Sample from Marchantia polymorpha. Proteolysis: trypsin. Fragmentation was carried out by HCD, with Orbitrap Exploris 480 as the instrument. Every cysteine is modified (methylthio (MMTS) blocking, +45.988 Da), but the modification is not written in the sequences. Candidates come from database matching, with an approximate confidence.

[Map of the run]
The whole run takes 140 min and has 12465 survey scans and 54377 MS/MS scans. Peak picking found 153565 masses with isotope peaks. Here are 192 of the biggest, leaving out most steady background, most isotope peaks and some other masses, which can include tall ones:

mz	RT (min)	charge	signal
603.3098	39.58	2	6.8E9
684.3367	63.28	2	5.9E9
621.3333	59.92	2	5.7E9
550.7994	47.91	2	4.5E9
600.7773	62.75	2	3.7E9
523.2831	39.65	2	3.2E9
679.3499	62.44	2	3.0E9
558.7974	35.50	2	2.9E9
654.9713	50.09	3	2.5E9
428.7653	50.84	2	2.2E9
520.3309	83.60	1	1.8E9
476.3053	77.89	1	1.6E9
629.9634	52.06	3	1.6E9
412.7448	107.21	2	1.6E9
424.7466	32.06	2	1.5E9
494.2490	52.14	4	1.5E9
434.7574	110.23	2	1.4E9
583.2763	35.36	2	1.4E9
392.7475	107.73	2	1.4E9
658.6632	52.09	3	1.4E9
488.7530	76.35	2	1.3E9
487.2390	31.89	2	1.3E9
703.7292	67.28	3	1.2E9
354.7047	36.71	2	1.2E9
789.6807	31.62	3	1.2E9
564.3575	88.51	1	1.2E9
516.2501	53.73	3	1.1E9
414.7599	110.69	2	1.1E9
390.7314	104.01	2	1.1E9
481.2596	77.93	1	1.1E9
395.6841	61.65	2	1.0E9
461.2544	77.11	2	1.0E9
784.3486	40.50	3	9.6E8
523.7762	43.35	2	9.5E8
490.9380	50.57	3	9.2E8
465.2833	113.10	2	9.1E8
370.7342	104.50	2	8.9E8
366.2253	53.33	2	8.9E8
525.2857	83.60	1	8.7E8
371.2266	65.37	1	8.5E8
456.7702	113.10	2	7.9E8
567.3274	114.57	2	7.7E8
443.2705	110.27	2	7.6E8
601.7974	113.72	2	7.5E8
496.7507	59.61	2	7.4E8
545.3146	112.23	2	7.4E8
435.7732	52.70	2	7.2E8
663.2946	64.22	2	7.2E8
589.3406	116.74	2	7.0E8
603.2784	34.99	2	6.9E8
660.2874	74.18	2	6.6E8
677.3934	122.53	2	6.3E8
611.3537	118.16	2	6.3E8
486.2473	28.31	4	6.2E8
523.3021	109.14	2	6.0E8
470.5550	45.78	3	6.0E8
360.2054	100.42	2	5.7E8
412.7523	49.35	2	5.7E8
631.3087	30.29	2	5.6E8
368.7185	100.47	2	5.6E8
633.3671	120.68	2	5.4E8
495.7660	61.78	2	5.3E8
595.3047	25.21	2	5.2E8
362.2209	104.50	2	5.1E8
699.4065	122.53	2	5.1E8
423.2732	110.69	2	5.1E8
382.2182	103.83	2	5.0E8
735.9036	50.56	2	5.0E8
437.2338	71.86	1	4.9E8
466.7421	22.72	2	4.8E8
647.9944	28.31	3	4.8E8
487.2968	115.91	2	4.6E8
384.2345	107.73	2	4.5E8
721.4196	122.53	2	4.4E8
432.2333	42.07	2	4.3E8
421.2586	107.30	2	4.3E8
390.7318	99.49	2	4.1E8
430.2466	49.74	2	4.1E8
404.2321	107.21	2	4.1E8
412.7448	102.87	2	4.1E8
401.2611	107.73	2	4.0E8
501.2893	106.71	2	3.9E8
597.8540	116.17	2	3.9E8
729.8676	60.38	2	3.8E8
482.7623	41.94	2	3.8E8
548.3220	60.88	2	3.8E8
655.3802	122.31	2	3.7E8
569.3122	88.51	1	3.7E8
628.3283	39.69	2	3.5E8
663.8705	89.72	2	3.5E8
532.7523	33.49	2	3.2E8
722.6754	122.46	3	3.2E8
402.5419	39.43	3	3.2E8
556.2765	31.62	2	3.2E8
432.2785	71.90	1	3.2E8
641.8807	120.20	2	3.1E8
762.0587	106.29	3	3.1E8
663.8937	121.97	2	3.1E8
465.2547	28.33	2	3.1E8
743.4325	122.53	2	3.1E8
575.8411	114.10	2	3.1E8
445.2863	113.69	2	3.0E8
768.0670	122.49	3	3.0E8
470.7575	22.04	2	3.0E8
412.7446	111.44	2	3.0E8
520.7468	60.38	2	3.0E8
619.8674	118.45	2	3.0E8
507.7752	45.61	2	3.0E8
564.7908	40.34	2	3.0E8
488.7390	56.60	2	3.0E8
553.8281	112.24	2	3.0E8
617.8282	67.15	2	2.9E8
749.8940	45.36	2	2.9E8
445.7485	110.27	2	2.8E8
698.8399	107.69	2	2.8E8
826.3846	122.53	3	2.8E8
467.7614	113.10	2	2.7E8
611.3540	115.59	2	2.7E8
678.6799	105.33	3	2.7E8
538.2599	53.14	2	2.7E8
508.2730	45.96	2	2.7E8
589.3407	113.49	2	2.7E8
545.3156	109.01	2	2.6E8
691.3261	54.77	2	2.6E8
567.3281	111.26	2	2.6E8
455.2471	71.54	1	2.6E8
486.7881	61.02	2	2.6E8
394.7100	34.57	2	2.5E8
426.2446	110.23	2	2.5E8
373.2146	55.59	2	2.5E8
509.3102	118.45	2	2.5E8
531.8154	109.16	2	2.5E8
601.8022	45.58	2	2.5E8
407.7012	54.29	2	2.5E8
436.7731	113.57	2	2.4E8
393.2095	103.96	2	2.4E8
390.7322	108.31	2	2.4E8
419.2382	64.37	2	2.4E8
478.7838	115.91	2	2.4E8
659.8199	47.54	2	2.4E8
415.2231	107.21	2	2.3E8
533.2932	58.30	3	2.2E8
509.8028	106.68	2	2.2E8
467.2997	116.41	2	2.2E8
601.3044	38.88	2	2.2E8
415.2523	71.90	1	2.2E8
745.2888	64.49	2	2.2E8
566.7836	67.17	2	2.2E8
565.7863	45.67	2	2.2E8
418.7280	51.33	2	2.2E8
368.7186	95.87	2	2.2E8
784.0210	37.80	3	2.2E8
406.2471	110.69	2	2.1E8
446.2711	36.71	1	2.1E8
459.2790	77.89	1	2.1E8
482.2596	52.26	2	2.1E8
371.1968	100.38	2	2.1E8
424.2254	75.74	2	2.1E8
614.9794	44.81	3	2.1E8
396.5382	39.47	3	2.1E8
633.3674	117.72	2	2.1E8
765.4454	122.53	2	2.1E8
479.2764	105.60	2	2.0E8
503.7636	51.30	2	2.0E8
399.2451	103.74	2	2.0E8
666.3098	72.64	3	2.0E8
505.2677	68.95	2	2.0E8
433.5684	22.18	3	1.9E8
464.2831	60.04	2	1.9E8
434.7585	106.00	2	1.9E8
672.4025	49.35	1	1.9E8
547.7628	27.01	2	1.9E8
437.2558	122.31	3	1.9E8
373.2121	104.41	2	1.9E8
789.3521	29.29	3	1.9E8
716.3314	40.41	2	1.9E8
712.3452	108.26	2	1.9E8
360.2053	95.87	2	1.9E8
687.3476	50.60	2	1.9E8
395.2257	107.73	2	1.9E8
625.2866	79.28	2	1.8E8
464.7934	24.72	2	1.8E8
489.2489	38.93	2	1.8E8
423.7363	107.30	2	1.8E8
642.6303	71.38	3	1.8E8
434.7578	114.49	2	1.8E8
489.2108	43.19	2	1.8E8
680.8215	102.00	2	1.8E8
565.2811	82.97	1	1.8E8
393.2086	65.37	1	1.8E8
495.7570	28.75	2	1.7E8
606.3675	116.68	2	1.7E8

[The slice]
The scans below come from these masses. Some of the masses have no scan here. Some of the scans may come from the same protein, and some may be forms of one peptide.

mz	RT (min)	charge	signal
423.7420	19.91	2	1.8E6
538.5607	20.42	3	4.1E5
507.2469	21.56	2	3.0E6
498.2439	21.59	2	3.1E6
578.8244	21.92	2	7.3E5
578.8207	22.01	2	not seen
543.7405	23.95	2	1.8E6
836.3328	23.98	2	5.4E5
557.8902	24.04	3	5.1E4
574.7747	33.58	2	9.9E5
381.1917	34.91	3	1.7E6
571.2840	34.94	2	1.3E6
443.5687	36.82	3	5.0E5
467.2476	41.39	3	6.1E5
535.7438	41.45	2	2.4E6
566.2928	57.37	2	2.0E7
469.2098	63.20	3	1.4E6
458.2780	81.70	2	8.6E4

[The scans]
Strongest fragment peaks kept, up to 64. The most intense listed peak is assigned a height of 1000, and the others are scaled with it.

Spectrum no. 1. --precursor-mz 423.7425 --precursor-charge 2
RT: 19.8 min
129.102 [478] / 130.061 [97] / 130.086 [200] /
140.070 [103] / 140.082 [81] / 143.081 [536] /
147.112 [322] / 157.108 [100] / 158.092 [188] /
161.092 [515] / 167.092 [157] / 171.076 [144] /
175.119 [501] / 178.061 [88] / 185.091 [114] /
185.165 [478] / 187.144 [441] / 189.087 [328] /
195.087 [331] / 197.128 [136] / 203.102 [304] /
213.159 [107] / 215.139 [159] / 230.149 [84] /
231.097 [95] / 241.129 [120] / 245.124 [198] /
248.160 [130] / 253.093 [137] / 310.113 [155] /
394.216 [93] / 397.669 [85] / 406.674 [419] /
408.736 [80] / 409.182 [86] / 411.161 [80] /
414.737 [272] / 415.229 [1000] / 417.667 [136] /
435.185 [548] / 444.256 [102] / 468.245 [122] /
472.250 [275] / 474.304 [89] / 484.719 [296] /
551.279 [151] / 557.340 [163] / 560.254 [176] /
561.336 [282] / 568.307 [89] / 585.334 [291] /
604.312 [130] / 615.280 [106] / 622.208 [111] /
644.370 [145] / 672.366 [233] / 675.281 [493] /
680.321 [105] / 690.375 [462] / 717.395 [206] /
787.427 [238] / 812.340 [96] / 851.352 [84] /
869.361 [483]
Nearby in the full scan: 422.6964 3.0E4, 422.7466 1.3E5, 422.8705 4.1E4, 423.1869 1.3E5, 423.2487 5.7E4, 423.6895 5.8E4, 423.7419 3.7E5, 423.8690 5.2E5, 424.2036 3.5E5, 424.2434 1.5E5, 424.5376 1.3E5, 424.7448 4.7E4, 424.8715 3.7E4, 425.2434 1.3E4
Suggested sequence: RESVLSR
Estimated confidence: near certain, 99%
Peak identities:
175.119 y_1
474.304 y_4
561.336 y_5
690.375 y_6
472.250 b_4
585.334 b_5
672.366 b_6
157.108 y_1-H2O
158.092 y_1-NH3
245.124 y_2-NH3
568.307 b_5-NH3
444.256 a_4
557.340 a_5
644.370 a_6
414.737 p-H2O++
415.229 p-NH3++

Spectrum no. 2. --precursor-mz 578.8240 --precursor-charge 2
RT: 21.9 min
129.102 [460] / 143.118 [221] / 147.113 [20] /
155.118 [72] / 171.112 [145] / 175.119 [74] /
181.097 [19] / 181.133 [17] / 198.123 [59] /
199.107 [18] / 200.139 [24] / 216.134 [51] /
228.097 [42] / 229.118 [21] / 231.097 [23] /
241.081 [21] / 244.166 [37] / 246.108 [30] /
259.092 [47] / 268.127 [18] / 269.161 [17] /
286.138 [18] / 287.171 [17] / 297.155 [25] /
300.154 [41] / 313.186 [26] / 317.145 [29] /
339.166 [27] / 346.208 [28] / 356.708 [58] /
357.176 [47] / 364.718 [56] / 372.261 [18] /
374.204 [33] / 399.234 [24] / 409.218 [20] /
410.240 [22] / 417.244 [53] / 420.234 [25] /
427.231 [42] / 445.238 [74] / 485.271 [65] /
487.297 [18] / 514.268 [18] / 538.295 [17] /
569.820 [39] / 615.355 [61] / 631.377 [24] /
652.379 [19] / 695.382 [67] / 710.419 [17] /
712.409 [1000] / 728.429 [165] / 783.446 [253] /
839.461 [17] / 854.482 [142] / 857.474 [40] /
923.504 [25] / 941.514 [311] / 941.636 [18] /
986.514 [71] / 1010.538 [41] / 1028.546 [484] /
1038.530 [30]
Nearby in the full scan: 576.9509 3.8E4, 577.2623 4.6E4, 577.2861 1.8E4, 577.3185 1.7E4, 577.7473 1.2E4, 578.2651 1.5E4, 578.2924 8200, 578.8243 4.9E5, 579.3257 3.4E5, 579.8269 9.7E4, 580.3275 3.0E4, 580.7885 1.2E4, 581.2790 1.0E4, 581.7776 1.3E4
Suggested sequence: KSSAAPGAALQR
Estimated confidence: near certain, 99%
Peak identities:
175.119 y_1
487.297 y_4
615.355 y_6
712.409 y_7
356.708 y_7++
783.446 y_8
941.514 y_10
1028.546 y_11
216.134 b_2
374.204 b_4
445.238 b_5
399.234 y_3-NH3
695.382 y_7-NH3
923.504 y_10-H2O
1010.538 y_11-H2O
198.123 b_2-H2O
199.107 b_2-NH3
286.138 b_3-NH3
357.176 b_4-NH3
427.231 b_5-H2O
346.208 a_4
417.244 a_5
569.820 p-H2O++
228.097 internal-SSA-H2O
246.108 internal-SSA
297.155 internal-AAPG
313.186 internal-ALQ
317.145 internal-SSAA
410.240 internal-PGAAL
538.295 internal-PGAALQ

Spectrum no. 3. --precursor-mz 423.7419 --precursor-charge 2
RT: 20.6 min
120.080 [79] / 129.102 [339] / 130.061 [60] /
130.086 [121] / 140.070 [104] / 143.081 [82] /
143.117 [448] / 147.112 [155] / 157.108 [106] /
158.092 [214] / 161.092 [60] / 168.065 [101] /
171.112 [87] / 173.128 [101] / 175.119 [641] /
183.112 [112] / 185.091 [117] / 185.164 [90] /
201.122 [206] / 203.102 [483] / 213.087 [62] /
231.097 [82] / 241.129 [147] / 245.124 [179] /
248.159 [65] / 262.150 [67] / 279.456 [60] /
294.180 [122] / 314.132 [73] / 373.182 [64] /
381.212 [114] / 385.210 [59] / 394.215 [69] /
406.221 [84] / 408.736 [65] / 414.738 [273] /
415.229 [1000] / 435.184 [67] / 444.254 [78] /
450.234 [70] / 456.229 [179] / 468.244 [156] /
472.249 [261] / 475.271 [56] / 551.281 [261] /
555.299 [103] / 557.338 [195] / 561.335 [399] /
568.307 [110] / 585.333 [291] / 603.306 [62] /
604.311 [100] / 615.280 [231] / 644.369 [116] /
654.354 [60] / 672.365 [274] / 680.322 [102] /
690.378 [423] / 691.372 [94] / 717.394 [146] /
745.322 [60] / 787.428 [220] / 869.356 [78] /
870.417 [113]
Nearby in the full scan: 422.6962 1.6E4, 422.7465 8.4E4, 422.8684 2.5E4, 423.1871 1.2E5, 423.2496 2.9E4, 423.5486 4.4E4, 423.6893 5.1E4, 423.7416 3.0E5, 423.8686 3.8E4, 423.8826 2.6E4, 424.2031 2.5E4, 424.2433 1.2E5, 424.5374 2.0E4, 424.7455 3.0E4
The same precursor as scan 1. Shared peaks include scan 1's b_4, b_5, b_6, y_1, y_5 and y_6.
Suggested sequence: RESVLSR
Estimated confidence: near certain, 99%
Peak identities:
175.119 y_1
262.150 y_2
561.335 y_5
690.378 y_6
373.182 b_3
472.249 b_4
585.333 b_5
672.365 b_6
157.108 y_1-H2O
158.092 y_1-NH3
245.124 y_2-NH3
568.307 b_5-NH3
654.354 b_6-H2O
444.254 a_4
557.338 a_5
644.369 a_6
414.738 p-H2O++
415.229 p-NH3++
173.128 internal-LS-CO
183.112 internal-LS-H2O
201.122 internal-LS

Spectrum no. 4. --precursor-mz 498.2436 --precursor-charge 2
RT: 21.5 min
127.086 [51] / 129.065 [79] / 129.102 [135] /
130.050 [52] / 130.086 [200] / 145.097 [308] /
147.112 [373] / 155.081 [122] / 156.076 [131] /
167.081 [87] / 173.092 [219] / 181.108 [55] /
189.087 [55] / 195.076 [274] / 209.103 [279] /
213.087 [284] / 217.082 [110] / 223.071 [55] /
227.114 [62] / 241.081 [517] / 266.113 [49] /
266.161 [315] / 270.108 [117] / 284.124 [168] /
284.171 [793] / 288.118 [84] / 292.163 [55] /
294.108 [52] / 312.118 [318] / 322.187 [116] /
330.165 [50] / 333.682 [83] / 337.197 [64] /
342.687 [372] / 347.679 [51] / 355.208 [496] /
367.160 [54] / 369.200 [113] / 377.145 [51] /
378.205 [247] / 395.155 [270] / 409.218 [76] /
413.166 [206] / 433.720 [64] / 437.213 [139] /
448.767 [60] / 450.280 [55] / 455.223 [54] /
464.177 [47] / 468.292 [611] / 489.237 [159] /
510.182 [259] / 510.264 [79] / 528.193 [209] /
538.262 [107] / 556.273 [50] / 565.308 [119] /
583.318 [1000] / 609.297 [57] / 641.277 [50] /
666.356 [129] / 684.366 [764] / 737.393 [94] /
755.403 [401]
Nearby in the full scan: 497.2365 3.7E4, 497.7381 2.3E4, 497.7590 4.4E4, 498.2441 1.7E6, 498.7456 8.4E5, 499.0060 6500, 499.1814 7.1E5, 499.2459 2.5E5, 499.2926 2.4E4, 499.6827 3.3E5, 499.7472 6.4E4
Suggested sequence: EE(-18.01)ATDLAHK
Estimated confidence: likely, 80%
Could also be: E(-18.01)EATDLAHK (long shot, 10%)
Peak identities for the leading candidate:
147.112 y_1
284.171 y_2
355.208 y_3
468.292 y_4
583.318 y_5
292.163 y_5++
684.366 y_6
342.687 y_6++
755.403 y_7
378.205 y_7++
433.720 y_8++
241.081 b_2
312.118 b_3
413.166 b_4
528.193 b_5
641.277 b_6
129.102 y_1-H2O
130.086 y_1-NH3
266.161 y_2-H2O
337.197 y_3-H2O
450.280 y_4-H2O
565.308 y_5-H2O
666.356 y_6-H2O
333.682 y_6-H2O++
737.393 y_7-H2O
369.200 y_7-H2O++
223.071 b_2-H2O
294.108 b_3-H2O
395.155 b_4-H2O
510.182 b_5-H2O
213.087 a_2
284.124 a_3
489.237 p-H2O++
145.097 internal-AT-CO
155.081 internal-AT-H2O
173.092 internal-AT
181.108 internal-AH-CO
189.087 internal-TD-CO
209.103 internal-AH
217.082 internal-TD
270.108 internal-ATD-H2O
288.118 internal-ATD
322.187 internal-LAH
330.165 internal-TDL
437.213 internal-DLAH

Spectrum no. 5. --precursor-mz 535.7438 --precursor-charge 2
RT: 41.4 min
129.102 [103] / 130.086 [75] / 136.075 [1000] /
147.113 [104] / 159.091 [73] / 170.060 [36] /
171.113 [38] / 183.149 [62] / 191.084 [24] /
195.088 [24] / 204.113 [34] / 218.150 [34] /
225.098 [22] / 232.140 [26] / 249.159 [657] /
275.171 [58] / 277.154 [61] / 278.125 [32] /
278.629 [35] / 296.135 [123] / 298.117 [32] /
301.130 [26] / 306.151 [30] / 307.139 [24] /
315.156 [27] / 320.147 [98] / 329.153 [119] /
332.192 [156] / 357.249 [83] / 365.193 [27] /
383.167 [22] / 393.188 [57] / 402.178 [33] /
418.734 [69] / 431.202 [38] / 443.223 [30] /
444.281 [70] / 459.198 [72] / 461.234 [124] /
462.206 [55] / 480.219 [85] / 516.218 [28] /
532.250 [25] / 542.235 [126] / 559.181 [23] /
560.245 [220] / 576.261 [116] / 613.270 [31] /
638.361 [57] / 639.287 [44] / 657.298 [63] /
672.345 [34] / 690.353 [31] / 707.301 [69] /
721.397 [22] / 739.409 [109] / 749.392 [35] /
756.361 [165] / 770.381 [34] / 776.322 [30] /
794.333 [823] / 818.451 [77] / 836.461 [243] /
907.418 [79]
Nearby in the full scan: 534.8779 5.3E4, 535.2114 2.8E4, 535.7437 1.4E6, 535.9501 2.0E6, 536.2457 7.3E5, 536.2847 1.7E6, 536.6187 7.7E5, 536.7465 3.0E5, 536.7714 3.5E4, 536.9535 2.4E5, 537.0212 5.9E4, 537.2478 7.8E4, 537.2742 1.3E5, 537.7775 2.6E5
Suggested sequence: YISMDEGGAK
Estimated confidence: near certain, 99%
Peak identities:
147.113 y_1
218.150 y_2
275.171 y_3
332.192 y_4
461.234 y_5
576.261 y_6
707.301 y_7
794.333 y_8
907.418 y_9
277.154 b_2
129.102 y_1-H2O
130.086 y_1-NH3
443.223 y_5-H2O
776.322 y_8-H2O
249.159 a_2
136.075 immonium Y
Likely also present: TGHYTPIPTGHSPLK, 3+, precursor 535.95. Ions: b_3 296.135, y_3 357.249, y_4 444.281, b_4 459.198, b_5 560.245, y_6 638.361, b_6 657.298, y_7 739.409, b_7 770.381, y_8 836.461

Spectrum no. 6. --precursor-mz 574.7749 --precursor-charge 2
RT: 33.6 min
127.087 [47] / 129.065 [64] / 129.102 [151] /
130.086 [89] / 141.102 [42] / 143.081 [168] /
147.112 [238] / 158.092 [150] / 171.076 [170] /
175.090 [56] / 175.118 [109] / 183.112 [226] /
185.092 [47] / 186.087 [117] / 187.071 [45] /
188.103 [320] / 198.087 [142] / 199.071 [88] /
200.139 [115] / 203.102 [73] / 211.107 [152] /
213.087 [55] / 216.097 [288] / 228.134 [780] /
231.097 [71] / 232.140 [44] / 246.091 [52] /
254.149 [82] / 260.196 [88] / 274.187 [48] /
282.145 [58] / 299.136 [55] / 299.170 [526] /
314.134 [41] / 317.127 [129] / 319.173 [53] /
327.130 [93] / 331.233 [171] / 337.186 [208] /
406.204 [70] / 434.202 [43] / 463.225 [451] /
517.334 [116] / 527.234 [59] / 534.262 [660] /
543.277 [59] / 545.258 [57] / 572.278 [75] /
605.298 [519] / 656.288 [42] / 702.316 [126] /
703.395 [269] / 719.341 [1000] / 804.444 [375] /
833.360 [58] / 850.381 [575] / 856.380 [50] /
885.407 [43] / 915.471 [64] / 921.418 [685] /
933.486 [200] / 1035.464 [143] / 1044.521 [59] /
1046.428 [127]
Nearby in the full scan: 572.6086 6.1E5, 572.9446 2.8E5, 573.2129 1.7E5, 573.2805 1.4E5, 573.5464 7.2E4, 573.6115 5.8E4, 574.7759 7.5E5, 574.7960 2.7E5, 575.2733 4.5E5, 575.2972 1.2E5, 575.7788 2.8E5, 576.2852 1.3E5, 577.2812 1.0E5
Suggested sequence: LNAMNAAGSSGR
Estimated confidence: near certain, 99%
Peak identities:
175.118 y_1
232.140 y_2
319.173 y_3
406.204 y_4
463.225 y_5
534.262 y_6
605.298 y_7
719.341 y_8
850.381 y_9
921.418 y_10
1035.464 y_11
228.134 b_2
299.170 b_3
158.092 y_1-NH3
702.316 y_8-NH3
833.360 y_9-NH3
211.107 b_2-NH3
282.145 b_3-NH3
200.139 a_2
129.065 internal-AG
143.081 internal-AA
186.087 internal-NA
246.091 internal-MN
317.127 internal-NAM
Likely also present: NTETGESVAIK, 2+, precursor 574.79. Ions: y_1 147.112, b_2 216.097, y_2 260.196, y_3 331.233, y_5 517.334, y_7 703.395, y_8 804.444, y_9 933.486

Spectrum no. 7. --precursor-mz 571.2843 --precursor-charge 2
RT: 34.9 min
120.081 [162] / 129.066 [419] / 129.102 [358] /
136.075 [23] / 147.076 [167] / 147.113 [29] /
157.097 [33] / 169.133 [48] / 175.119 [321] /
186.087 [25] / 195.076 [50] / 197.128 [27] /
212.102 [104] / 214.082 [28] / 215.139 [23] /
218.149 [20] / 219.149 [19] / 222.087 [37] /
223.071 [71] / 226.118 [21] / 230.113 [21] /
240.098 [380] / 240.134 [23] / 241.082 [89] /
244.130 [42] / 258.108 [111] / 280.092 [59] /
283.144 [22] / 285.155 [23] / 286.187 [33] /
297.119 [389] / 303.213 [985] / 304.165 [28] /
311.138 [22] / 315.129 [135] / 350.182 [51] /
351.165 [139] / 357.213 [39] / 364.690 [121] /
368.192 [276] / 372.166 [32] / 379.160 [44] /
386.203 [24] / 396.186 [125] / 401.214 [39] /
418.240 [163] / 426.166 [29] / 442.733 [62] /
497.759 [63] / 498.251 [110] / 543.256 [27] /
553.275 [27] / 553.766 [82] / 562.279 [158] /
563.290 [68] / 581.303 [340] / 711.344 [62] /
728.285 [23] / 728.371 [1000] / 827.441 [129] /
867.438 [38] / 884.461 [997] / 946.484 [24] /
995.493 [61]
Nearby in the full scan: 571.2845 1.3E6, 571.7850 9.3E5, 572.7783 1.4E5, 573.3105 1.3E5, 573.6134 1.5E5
Suggested sequence: EQGVFYDKR
Estimated confidence: near certain, 99%
Peak identities:
175.119 y_1
303.213 y_2
418.240 y_3
581.303 y_4
728.371 y_5
364.690 y_5++
827.441 y_6
884.461 y_7
442.733 y_7++
258.108 b_2
315.129 b_3
286.187 y_2-NH3
401.214 y_3-NH3
563.290 y_4-H2O
711.344 y_5-NH3
867.438 y_7-NH3
995.493 y_8-NH3
497.759 y_8-H2O++
498.251 y_8-NH3++
240.098 b_2-H2O
241.082 b_2-NH3
297.119 b_3-H2O
396.186 b_4-H2O
543.256 b_5-H2O
230.113 a_2
562.279 p-H2O++
129.102 internal-GV-CO
157.097 internal-GV
186.087 internal-QG
244.130 internal-DK
283.144 internal-FY-CO
285.155 internal-QGV
304.165 internal-GVF
311.138 internal-FY
426.166 internal-FYD
120.081 immonium F
136.075 immonium Y

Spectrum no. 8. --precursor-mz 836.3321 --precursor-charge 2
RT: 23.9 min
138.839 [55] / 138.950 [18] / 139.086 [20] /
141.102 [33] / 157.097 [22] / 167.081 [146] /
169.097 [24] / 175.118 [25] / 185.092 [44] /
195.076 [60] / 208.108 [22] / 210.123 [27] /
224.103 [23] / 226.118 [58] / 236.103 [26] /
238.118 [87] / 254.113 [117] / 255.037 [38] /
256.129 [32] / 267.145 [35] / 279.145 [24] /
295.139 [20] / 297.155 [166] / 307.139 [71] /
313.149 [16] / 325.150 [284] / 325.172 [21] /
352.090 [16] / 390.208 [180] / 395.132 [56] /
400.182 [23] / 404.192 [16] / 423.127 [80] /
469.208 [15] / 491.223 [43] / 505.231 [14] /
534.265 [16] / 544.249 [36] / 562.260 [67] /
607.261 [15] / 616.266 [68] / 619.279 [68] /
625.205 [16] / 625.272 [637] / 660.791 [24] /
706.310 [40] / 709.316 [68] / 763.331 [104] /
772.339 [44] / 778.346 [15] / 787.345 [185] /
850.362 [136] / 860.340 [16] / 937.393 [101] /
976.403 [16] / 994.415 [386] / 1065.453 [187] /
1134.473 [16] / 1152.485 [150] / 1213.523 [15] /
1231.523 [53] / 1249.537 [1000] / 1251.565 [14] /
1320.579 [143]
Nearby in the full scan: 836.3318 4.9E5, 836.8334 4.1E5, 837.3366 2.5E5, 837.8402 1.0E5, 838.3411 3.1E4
Suggested sequence: SS(+79.97)PAPSAGSSGSGGDGASR
Estimated confidence: very likely, 90%
Could also be: S(+79.97)SPAPSAGSSGSGGDGASR (long shot, 10%)
Peak identities for the leading candidate:
175.118 y_1
390.208 y_4
505.231 y_5
562.260 y_6
619.279 y_7
706.310 y_8
763.331 y_9
850.362 y_10
937.393 y_11
994.415 y_12
1065.453 y_13
1152.485 y_14
1249.537 y_15
625.272 y_15++
1320.579 y_16
660.791 y_16++
709.316 y_17++
255.037 b_2
352.090 b_3
423.127 b_4
544.249 y_6-H2O
976.403 y_12-H2O
1134.473 y_14-H2O
1231.523 y_15-H2O
616.266 y_15-H2O++
254.113 b_3-H3PO4
325.150 b_4-H3PO4
395.132 a_4
787.345 p-H3PO4++
141.102 internal-PA-CO
157.097 internal-PS-CO
167.081 internal-PS-H2O
169.097 internal-PA
185.092 internal-PS
238.118 internal-APS-H2O
256.129 internal-APS
313.149 internal-PSAG
400.182 internal-PSAGS

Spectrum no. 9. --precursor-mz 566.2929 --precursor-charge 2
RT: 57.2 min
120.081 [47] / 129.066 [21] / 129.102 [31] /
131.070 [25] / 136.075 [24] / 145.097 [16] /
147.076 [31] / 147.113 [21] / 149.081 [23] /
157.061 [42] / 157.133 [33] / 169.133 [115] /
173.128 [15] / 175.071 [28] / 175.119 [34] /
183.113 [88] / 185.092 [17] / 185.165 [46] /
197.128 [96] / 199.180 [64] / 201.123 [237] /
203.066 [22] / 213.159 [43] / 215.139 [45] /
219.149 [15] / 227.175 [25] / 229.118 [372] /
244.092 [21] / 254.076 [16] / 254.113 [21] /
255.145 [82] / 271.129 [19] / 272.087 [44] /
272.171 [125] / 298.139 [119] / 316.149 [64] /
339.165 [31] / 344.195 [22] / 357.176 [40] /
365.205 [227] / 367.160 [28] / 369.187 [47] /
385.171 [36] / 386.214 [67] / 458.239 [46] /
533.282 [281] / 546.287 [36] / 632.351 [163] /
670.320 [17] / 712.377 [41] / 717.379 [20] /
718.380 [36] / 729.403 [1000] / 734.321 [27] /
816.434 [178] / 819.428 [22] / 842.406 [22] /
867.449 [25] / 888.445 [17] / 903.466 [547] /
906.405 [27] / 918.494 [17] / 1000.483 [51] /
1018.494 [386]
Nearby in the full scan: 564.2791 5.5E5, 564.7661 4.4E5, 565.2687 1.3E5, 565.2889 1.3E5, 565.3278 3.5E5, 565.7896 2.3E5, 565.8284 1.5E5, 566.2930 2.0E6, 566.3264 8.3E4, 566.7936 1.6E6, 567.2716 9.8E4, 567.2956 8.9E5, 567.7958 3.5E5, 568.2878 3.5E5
Suggested sequence: IDSSPVFNPR
Estimated confidence: near certain, 99%
Peak identities:
175.119 y_1
272.171 y_2
386.214 y_3
533.282 y_4
632.351 y_5
729.403 y_6
365.205 y_6++
816.434 y_7
903.466 y_8
1018.494 y_9
229.118 b_2
316.149 b_3
255.145 y_2-NH3
369.187 y_3-NH3
712.377 y_6-NH3
1000.483 y_9-H2O
298.139 b_3-H2O
385.171 b_4-H2O
842.406 b_8-H2O
201.123 a_2
147.076 internal-SS-CO
157.061 internal-SS-H2O
169.133 internal-PV-CO
175.071 internal-SS
185.092 internal-SP
197.128 internal-PV
203.066 internal-DS
344.195 internal-PVF
458.239 internal-PVFN
120.081 immonium F

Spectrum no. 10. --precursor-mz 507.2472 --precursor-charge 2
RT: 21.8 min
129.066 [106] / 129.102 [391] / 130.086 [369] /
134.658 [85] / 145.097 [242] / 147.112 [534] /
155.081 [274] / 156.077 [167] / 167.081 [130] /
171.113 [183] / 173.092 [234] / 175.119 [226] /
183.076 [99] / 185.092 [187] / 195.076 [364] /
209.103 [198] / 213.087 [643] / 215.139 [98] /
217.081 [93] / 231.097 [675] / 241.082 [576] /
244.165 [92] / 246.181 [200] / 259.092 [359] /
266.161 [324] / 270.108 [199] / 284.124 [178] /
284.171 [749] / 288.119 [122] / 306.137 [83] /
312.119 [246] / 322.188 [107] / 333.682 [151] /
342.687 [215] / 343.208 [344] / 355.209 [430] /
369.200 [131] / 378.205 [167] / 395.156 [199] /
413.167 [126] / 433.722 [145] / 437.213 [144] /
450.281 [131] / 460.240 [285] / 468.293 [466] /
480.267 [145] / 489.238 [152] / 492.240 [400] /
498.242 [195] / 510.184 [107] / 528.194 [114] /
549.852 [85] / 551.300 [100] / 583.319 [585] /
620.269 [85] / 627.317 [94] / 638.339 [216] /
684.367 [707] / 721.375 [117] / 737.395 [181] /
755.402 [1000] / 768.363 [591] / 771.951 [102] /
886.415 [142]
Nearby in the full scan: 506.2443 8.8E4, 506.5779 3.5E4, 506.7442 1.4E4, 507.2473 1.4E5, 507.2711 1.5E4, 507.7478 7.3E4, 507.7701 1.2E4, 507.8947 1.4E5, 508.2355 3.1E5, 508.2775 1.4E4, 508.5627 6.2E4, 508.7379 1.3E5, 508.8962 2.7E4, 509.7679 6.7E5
Suggested sequence: EEATDLAHK
Estimated confidence: near certain, 99%
Peak identities:
147.112 y_1
284.171 y_2
355.209 y_3
468.293 y_4
583.319 y_5
684.367 y_6
342.687 y_6++
755.402 y_7
378.205 y_7++
259.092 b_2
129.102 y_1-H2O
130.086 y_1-NH3
266.161 y_2-H2O
450.281 y_4-H2O
333.682 y_6-H2O++
737.395 y_7-H2O
369.200 y_7-H2O++
433.722 y_8-H2O++
241.082 b_2-H2O
312.119 b_3-H2O
413.167 b_4-H2O
528.194 b_5-H2O
231.097 a_2
498.242 p-H2O++
145.097 internal-AT-CO
155.081 internal-AT-H2O
173.092 internal-AT
209.103 internal-AH
217.081 internal-TD
270.108 internal-ATD-H2O
288.119 internal-ATD
322.188 internal-LAH
437.213 internal-DLAH

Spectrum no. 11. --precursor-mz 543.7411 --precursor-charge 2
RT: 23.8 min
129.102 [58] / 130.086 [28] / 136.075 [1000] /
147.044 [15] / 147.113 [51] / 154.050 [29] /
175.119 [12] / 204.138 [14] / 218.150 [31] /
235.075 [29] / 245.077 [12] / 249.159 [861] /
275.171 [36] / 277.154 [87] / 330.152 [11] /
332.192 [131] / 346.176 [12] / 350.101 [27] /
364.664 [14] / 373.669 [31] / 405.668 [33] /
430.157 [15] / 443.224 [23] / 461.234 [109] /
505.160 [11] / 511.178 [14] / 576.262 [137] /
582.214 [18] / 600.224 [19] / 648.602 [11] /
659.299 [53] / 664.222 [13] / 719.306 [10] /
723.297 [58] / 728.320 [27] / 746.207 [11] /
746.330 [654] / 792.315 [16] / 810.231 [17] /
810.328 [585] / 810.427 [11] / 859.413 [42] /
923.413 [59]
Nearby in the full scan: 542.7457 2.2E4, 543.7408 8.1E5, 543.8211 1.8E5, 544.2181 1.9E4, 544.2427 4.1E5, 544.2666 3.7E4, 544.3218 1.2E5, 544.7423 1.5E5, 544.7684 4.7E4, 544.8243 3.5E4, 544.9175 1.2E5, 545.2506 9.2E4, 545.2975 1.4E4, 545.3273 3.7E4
Against scan 5, the neutral mass is about 15.99 Da heavier. Shared peaks include that scan's b_2, y_1, y_2, y_3, y_4, y_5 and y_6. Shifted by that mass: that scan's y_7 to 723.297, y_8 to 810.328, y_9 to 923.413.
Suggested sequence: YISM(+15.99)DEGGAK
Estimated confidence: near certain, 99%
Peak identities:
147.113 y_1
218.150 y_2
275.171 y_3
332.192 y_4
461.234 y_5
576.262 y_6
723.297 y_7
810.328 y_8
405.668 y_8++
923.413 y_9
277.154 b_2
129.102 y_1-H2O
130.086 y_1-NH3
443.224 y_5-H2O
659.299 y_7-CH4SO
746.330 y_8-CH4SO
792.315 y_8-H2O
373.669 y_8-CH4SO++
859.413 y_9-CH4SO
346.176 b_3-H2O
249.159 a_2
235.075 internal-SM(+15.99)
245.077 internal-DE
350.101 internal-SM(+15.99)D
136.075 immonium Y

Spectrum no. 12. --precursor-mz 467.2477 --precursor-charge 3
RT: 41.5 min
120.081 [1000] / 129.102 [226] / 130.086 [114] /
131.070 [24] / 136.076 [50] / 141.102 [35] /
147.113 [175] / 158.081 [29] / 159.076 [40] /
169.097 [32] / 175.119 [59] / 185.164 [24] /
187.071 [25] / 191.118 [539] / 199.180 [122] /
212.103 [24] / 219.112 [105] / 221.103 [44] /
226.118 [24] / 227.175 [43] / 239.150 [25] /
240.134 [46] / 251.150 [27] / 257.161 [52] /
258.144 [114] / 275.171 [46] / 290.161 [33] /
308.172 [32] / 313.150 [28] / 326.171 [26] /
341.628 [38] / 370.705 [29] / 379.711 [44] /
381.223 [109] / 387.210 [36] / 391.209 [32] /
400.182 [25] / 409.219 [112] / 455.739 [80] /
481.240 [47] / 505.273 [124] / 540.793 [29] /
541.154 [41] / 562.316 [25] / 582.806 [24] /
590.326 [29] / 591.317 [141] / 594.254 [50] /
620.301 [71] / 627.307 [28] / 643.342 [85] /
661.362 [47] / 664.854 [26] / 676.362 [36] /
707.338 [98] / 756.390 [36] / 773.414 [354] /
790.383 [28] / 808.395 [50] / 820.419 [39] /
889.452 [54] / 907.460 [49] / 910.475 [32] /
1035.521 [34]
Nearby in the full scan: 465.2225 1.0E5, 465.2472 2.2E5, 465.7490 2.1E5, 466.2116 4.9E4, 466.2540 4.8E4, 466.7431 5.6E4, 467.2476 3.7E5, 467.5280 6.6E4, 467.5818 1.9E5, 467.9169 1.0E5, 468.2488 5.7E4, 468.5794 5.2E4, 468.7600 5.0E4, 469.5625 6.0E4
Suggested sequence: AFTGLHPNTSVQK
Estimated confidence: near certain, 99%
Peak identities:
147.113 y_1
275.171 y_2
562.316 y_5
676.362 y_6
773.414 y_7
387.210 y_7++
910.475 y_8
455.739 y_8++
540.793 y_10++
591.317 y_11++
664.854 y_12++
219.112 b_2
129.102 y_1-H2O
130.086 y_1-NH3
257.161 y_2-H2O
258.144 y_2-NH3
756.390 y_7-NH3
582.806 y_11-NH3++
191.118 a_2
159.076 internal-TG
212.103 internal-PN
251.150 internal-LH
308.172 internal-GLH
313.150 internal-PNT
400.182 internal-PNTS
409.219 internal-TGLH
627.307 internal-PNTSVQ
120.081 immonium F

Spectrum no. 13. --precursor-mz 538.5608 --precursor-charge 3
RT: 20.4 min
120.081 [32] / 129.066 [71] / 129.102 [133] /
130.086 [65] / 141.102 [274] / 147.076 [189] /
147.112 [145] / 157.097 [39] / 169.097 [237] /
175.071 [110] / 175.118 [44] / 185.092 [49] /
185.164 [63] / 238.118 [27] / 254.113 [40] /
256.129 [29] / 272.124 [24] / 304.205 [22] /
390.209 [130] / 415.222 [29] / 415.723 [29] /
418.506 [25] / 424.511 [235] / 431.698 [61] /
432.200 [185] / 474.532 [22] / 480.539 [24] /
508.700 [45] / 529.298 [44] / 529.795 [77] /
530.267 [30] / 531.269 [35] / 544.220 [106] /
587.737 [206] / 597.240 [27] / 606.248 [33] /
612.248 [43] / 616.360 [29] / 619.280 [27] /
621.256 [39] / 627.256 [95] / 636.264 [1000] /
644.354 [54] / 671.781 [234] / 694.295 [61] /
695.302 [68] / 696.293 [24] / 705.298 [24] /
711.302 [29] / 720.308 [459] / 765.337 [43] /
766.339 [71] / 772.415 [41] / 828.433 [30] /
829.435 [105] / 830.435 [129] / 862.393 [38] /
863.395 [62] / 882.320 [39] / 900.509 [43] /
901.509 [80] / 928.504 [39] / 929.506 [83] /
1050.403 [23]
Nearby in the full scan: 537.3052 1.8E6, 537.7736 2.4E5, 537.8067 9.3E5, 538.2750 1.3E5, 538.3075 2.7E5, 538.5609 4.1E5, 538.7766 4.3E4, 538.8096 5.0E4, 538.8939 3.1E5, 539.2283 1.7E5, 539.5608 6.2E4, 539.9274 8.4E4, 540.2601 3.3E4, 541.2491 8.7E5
Suggested sequence: SSPAPSAGSSGSGGDGASR with a sodium ion in place of a proton (+21.982 Da); the site is not settled
Estimated confidence: toss-up, 40%
Peak identities:
175.118 y_1
390.209 y_4
508.700 y_12++
544.220 y_13++
587.737 y_14++
636.264 y_15++
671.781 y_16++
720.308 y_17++
480.539 y_17+++
175.071 b_2
272.124 b_3
627.256 y_15-H2O++
711.302 y_17-H2O++
254.113 b_3-H2O
147.076 a_2
129.066 internal-AG
141.102 internal-PA-CO
157.097 internal-SP-CO
169.097 internal-PA
185.092 internal-SP
238.118 internal-SPA-H2O
256.129 internal-SPA

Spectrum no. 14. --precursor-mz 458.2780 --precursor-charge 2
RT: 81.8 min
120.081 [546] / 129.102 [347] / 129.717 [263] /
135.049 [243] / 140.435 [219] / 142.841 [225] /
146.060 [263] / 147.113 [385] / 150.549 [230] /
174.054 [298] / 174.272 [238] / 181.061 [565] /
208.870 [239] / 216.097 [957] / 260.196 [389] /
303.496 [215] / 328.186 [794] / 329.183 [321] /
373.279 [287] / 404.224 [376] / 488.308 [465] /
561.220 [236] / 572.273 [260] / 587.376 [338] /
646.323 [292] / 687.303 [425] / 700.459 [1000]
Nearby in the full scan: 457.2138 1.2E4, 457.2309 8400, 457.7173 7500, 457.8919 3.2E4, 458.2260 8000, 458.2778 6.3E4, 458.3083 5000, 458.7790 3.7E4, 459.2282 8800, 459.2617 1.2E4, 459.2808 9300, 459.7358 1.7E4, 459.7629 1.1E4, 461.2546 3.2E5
Suggested sequence: SQLVDLLK
Estimated confidence: near certain, 99%
Peak identities:
147.113 y_1
260.196 y_2
373.279 y_3
488.308 y_4
587.376 y_5
700.459 y_6
216.097 b_2
329.183 b_3
129.102 y_1-H2O
328.186 internal-LVD

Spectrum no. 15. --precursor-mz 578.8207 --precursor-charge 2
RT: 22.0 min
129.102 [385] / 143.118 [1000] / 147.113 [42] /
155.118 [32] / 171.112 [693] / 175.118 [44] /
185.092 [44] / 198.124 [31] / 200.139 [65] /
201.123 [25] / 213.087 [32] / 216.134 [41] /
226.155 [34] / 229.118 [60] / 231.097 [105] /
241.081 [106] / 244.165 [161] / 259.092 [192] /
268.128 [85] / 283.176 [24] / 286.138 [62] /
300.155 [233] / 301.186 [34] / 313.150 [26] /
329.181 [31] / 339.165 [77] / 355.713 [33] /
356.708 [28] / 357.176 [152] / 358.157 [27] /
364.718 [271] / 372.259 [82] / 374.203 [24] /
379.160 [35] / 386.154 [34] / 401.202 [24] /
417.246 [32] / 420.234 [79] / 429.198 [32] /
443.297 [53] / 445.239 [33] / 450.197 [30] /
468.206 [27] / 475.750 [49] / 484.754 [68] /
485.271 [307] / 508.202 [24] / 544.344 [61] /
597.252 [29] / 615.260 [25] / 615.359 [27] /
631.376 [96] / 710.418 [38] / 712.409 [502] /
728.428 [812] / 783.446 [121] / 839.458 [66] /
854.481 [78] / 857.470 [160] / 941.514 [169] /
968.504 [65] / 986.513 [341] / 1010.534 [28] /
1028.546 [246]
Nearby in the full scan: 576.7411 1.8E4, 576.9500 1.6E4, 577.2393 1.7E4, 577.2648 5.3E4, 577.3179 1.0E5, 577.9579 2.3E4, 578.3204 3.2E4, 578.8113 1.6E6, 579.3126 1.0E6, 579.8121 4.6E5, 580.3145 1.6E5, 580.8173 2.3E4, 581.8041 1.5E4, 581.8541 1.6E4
The same precursor as scan 2 and at about the same time. The peaks in common include scan 2's b_5, y_1, y_6, y_7, y_7++, y_8, y_10 and y_11.
Suggested sequence: KSSAAPGAALQR
Estimated confidence: very likely, 90%
Peak identities:
175.118 y_1
615.359 y_6
712.409 y_7
356.708 y_7++
783.446 y_8
941.514 y_10
1028.546 y_11
216.134 b_2
374.203 b_4
445.239 b_5
1010.534 y_11-H2O
198.124 b_2-H2O
286.138 b_3-NH3
357.176 b_4-NH3
417.246 a_5

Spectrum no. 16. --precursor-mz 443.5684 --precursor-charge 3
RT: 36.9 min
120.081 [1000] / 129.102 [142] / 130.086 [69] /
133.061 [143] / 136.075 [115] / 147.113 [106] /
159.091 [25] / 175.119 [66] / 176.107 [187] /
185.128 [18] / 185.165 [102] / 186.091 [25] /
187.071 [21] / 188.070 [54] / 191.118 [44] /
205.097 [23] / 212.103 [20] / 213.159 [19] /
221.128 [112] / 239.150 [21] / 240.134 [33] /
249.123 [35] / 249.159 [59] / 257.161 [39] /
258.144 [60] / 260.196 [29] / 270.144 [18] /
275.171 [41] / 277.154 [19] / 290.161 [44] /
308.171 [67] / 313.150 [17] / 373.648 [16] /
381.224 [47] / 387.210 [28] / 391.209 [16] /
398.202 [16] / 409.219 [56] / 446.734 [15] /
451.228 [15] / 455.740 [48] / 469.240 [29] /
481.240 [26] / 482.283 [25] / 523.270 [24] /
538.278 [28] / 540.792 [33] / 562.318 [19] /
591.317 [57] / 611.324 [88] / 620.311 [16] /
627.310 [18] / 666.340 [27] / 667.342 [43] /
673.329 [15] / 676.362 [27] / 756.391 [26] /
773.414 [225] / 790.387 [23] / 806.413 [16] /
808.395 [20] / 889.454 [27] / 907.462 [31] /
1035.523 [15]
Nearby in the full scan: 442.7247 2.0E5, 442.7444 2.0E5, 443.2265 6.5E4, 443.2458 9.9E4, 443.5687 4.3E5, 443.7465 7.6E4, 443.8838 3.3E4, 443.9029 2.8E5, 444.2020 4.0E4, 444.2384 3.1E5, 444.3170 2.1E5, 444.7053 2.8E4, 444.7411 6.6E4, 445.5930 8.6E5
Against scan 12, the neutral mass is about 71.04 Da lighter. Recurring here: scan 12's y_2, y_5, y_6, y_7, y_7++, y_8++, y_10++ and y_11++.
Suggested sequence: FTGLHPNTSVQK
Estimated confidence: near certain, 99%
Peak identities:
147.113 y_1
275.171 y_2
562.318 y_5
676.362 y_6
773.414 y_7
387.210 y_7++
455.740 y_8++
540.792 y_10++
591.317 y_11++
249.123 b_2
129.102 y_1-H2O
130.086 y_1-NH3
257.161 y_2-H2O
258.144 y_2-NH3
756.391 y_7-NH3
446.734 y_8-H2O++
538.278 b_5-H2O
221.128 a_2
212.103 internal-PN
308.171 internal-GLH
313.150 internal-PNT
409.219 internal-TGLH
627.310 internal-PNTSVQ
120.081 immonium F

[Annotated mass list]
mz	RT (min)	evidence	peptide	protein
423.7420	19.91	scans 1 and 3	RESVLSR	COR domain-containing protein (A0AAF6AUR5)
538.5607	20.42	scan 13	SSPAPSAGSSGSGGDGASR, carrying a sodium ion in place of a proton (+21.982 Da) at an undetermined site (only a guess)	COR domain-containing protein (A0AAF6AUR5), if the peptide is right
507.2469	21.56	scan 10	EEATDLAHK	COR domain-containing protein (A0AAF6AUR5)
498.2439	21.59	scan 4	EE(-18.01)ATDLAHK (site uncertain)	COR domain-containing protein (A0AAF6AUR5)
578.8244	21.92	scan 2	KSSAAPGAALQR	COR domain-containing protein (A0AAF6AUR5)
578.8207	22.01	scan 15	KSSAAPGAALQR	COR domain-containing protein (A0AAF6AUR5)
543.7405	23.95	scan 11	YISM(+15.99)DEGGAK	COR domain-containing protein (A0AAF6AUR5)
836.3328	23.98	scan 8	SS(+79.97)PAPSAGSSGSGGDGASR (site uncertain)	COR domain-containing protein (A0AAF6AUR5)
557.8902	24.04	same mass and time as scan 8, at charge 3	SS(+79.97)PAPSAGSSGSGGDGASR (site uncertain)	COR domain-containing protein (A0AAF6AUR5)
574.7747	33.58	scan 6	LNAMNAAGSSGR	COR domain-containing protein (A0AAF6AUR5)
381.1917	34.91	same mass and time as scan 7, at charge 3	EQGVFYDKR	COR domain-containing protein (A0AAF6AUR5)
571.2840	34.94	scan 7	EQGVFYDKR	COR domain-containing protein (A0AAF6AUR5)
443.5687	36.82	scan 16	FTGLHPNTSVQK	COR domain-containing protein (A0AAF6AUR5)
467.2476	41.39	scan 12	AFTGLHPNTSVQK	COR domain-containing protein (A0AAF6AUR5)
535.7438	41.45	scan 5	YISMDEGGAK	COR domain-containing protein (A0AAF6AUR5)
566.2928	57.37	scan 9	IDSSPVFNPR	COR domain-containing protein (A0AAF6AUR5)
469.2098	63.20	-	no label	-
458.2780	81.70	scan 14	SQLVDLLK	COR domain-containing protein (A0AAF6AUR5)

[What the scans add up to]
- Scans 1, 2, 3, 4, 5, 6, 7, 8, 9, 10, 11, 12, 14, 15 and 16: 11 peptides of COR domain-containing protein (Mp_1g27080, A0AAF6AUR5). These scans cover residues 50-88, 120-148, 201-209, 379-388, 444-456 and 555-562 of its 1638 residues. Scan 13 may belong here too.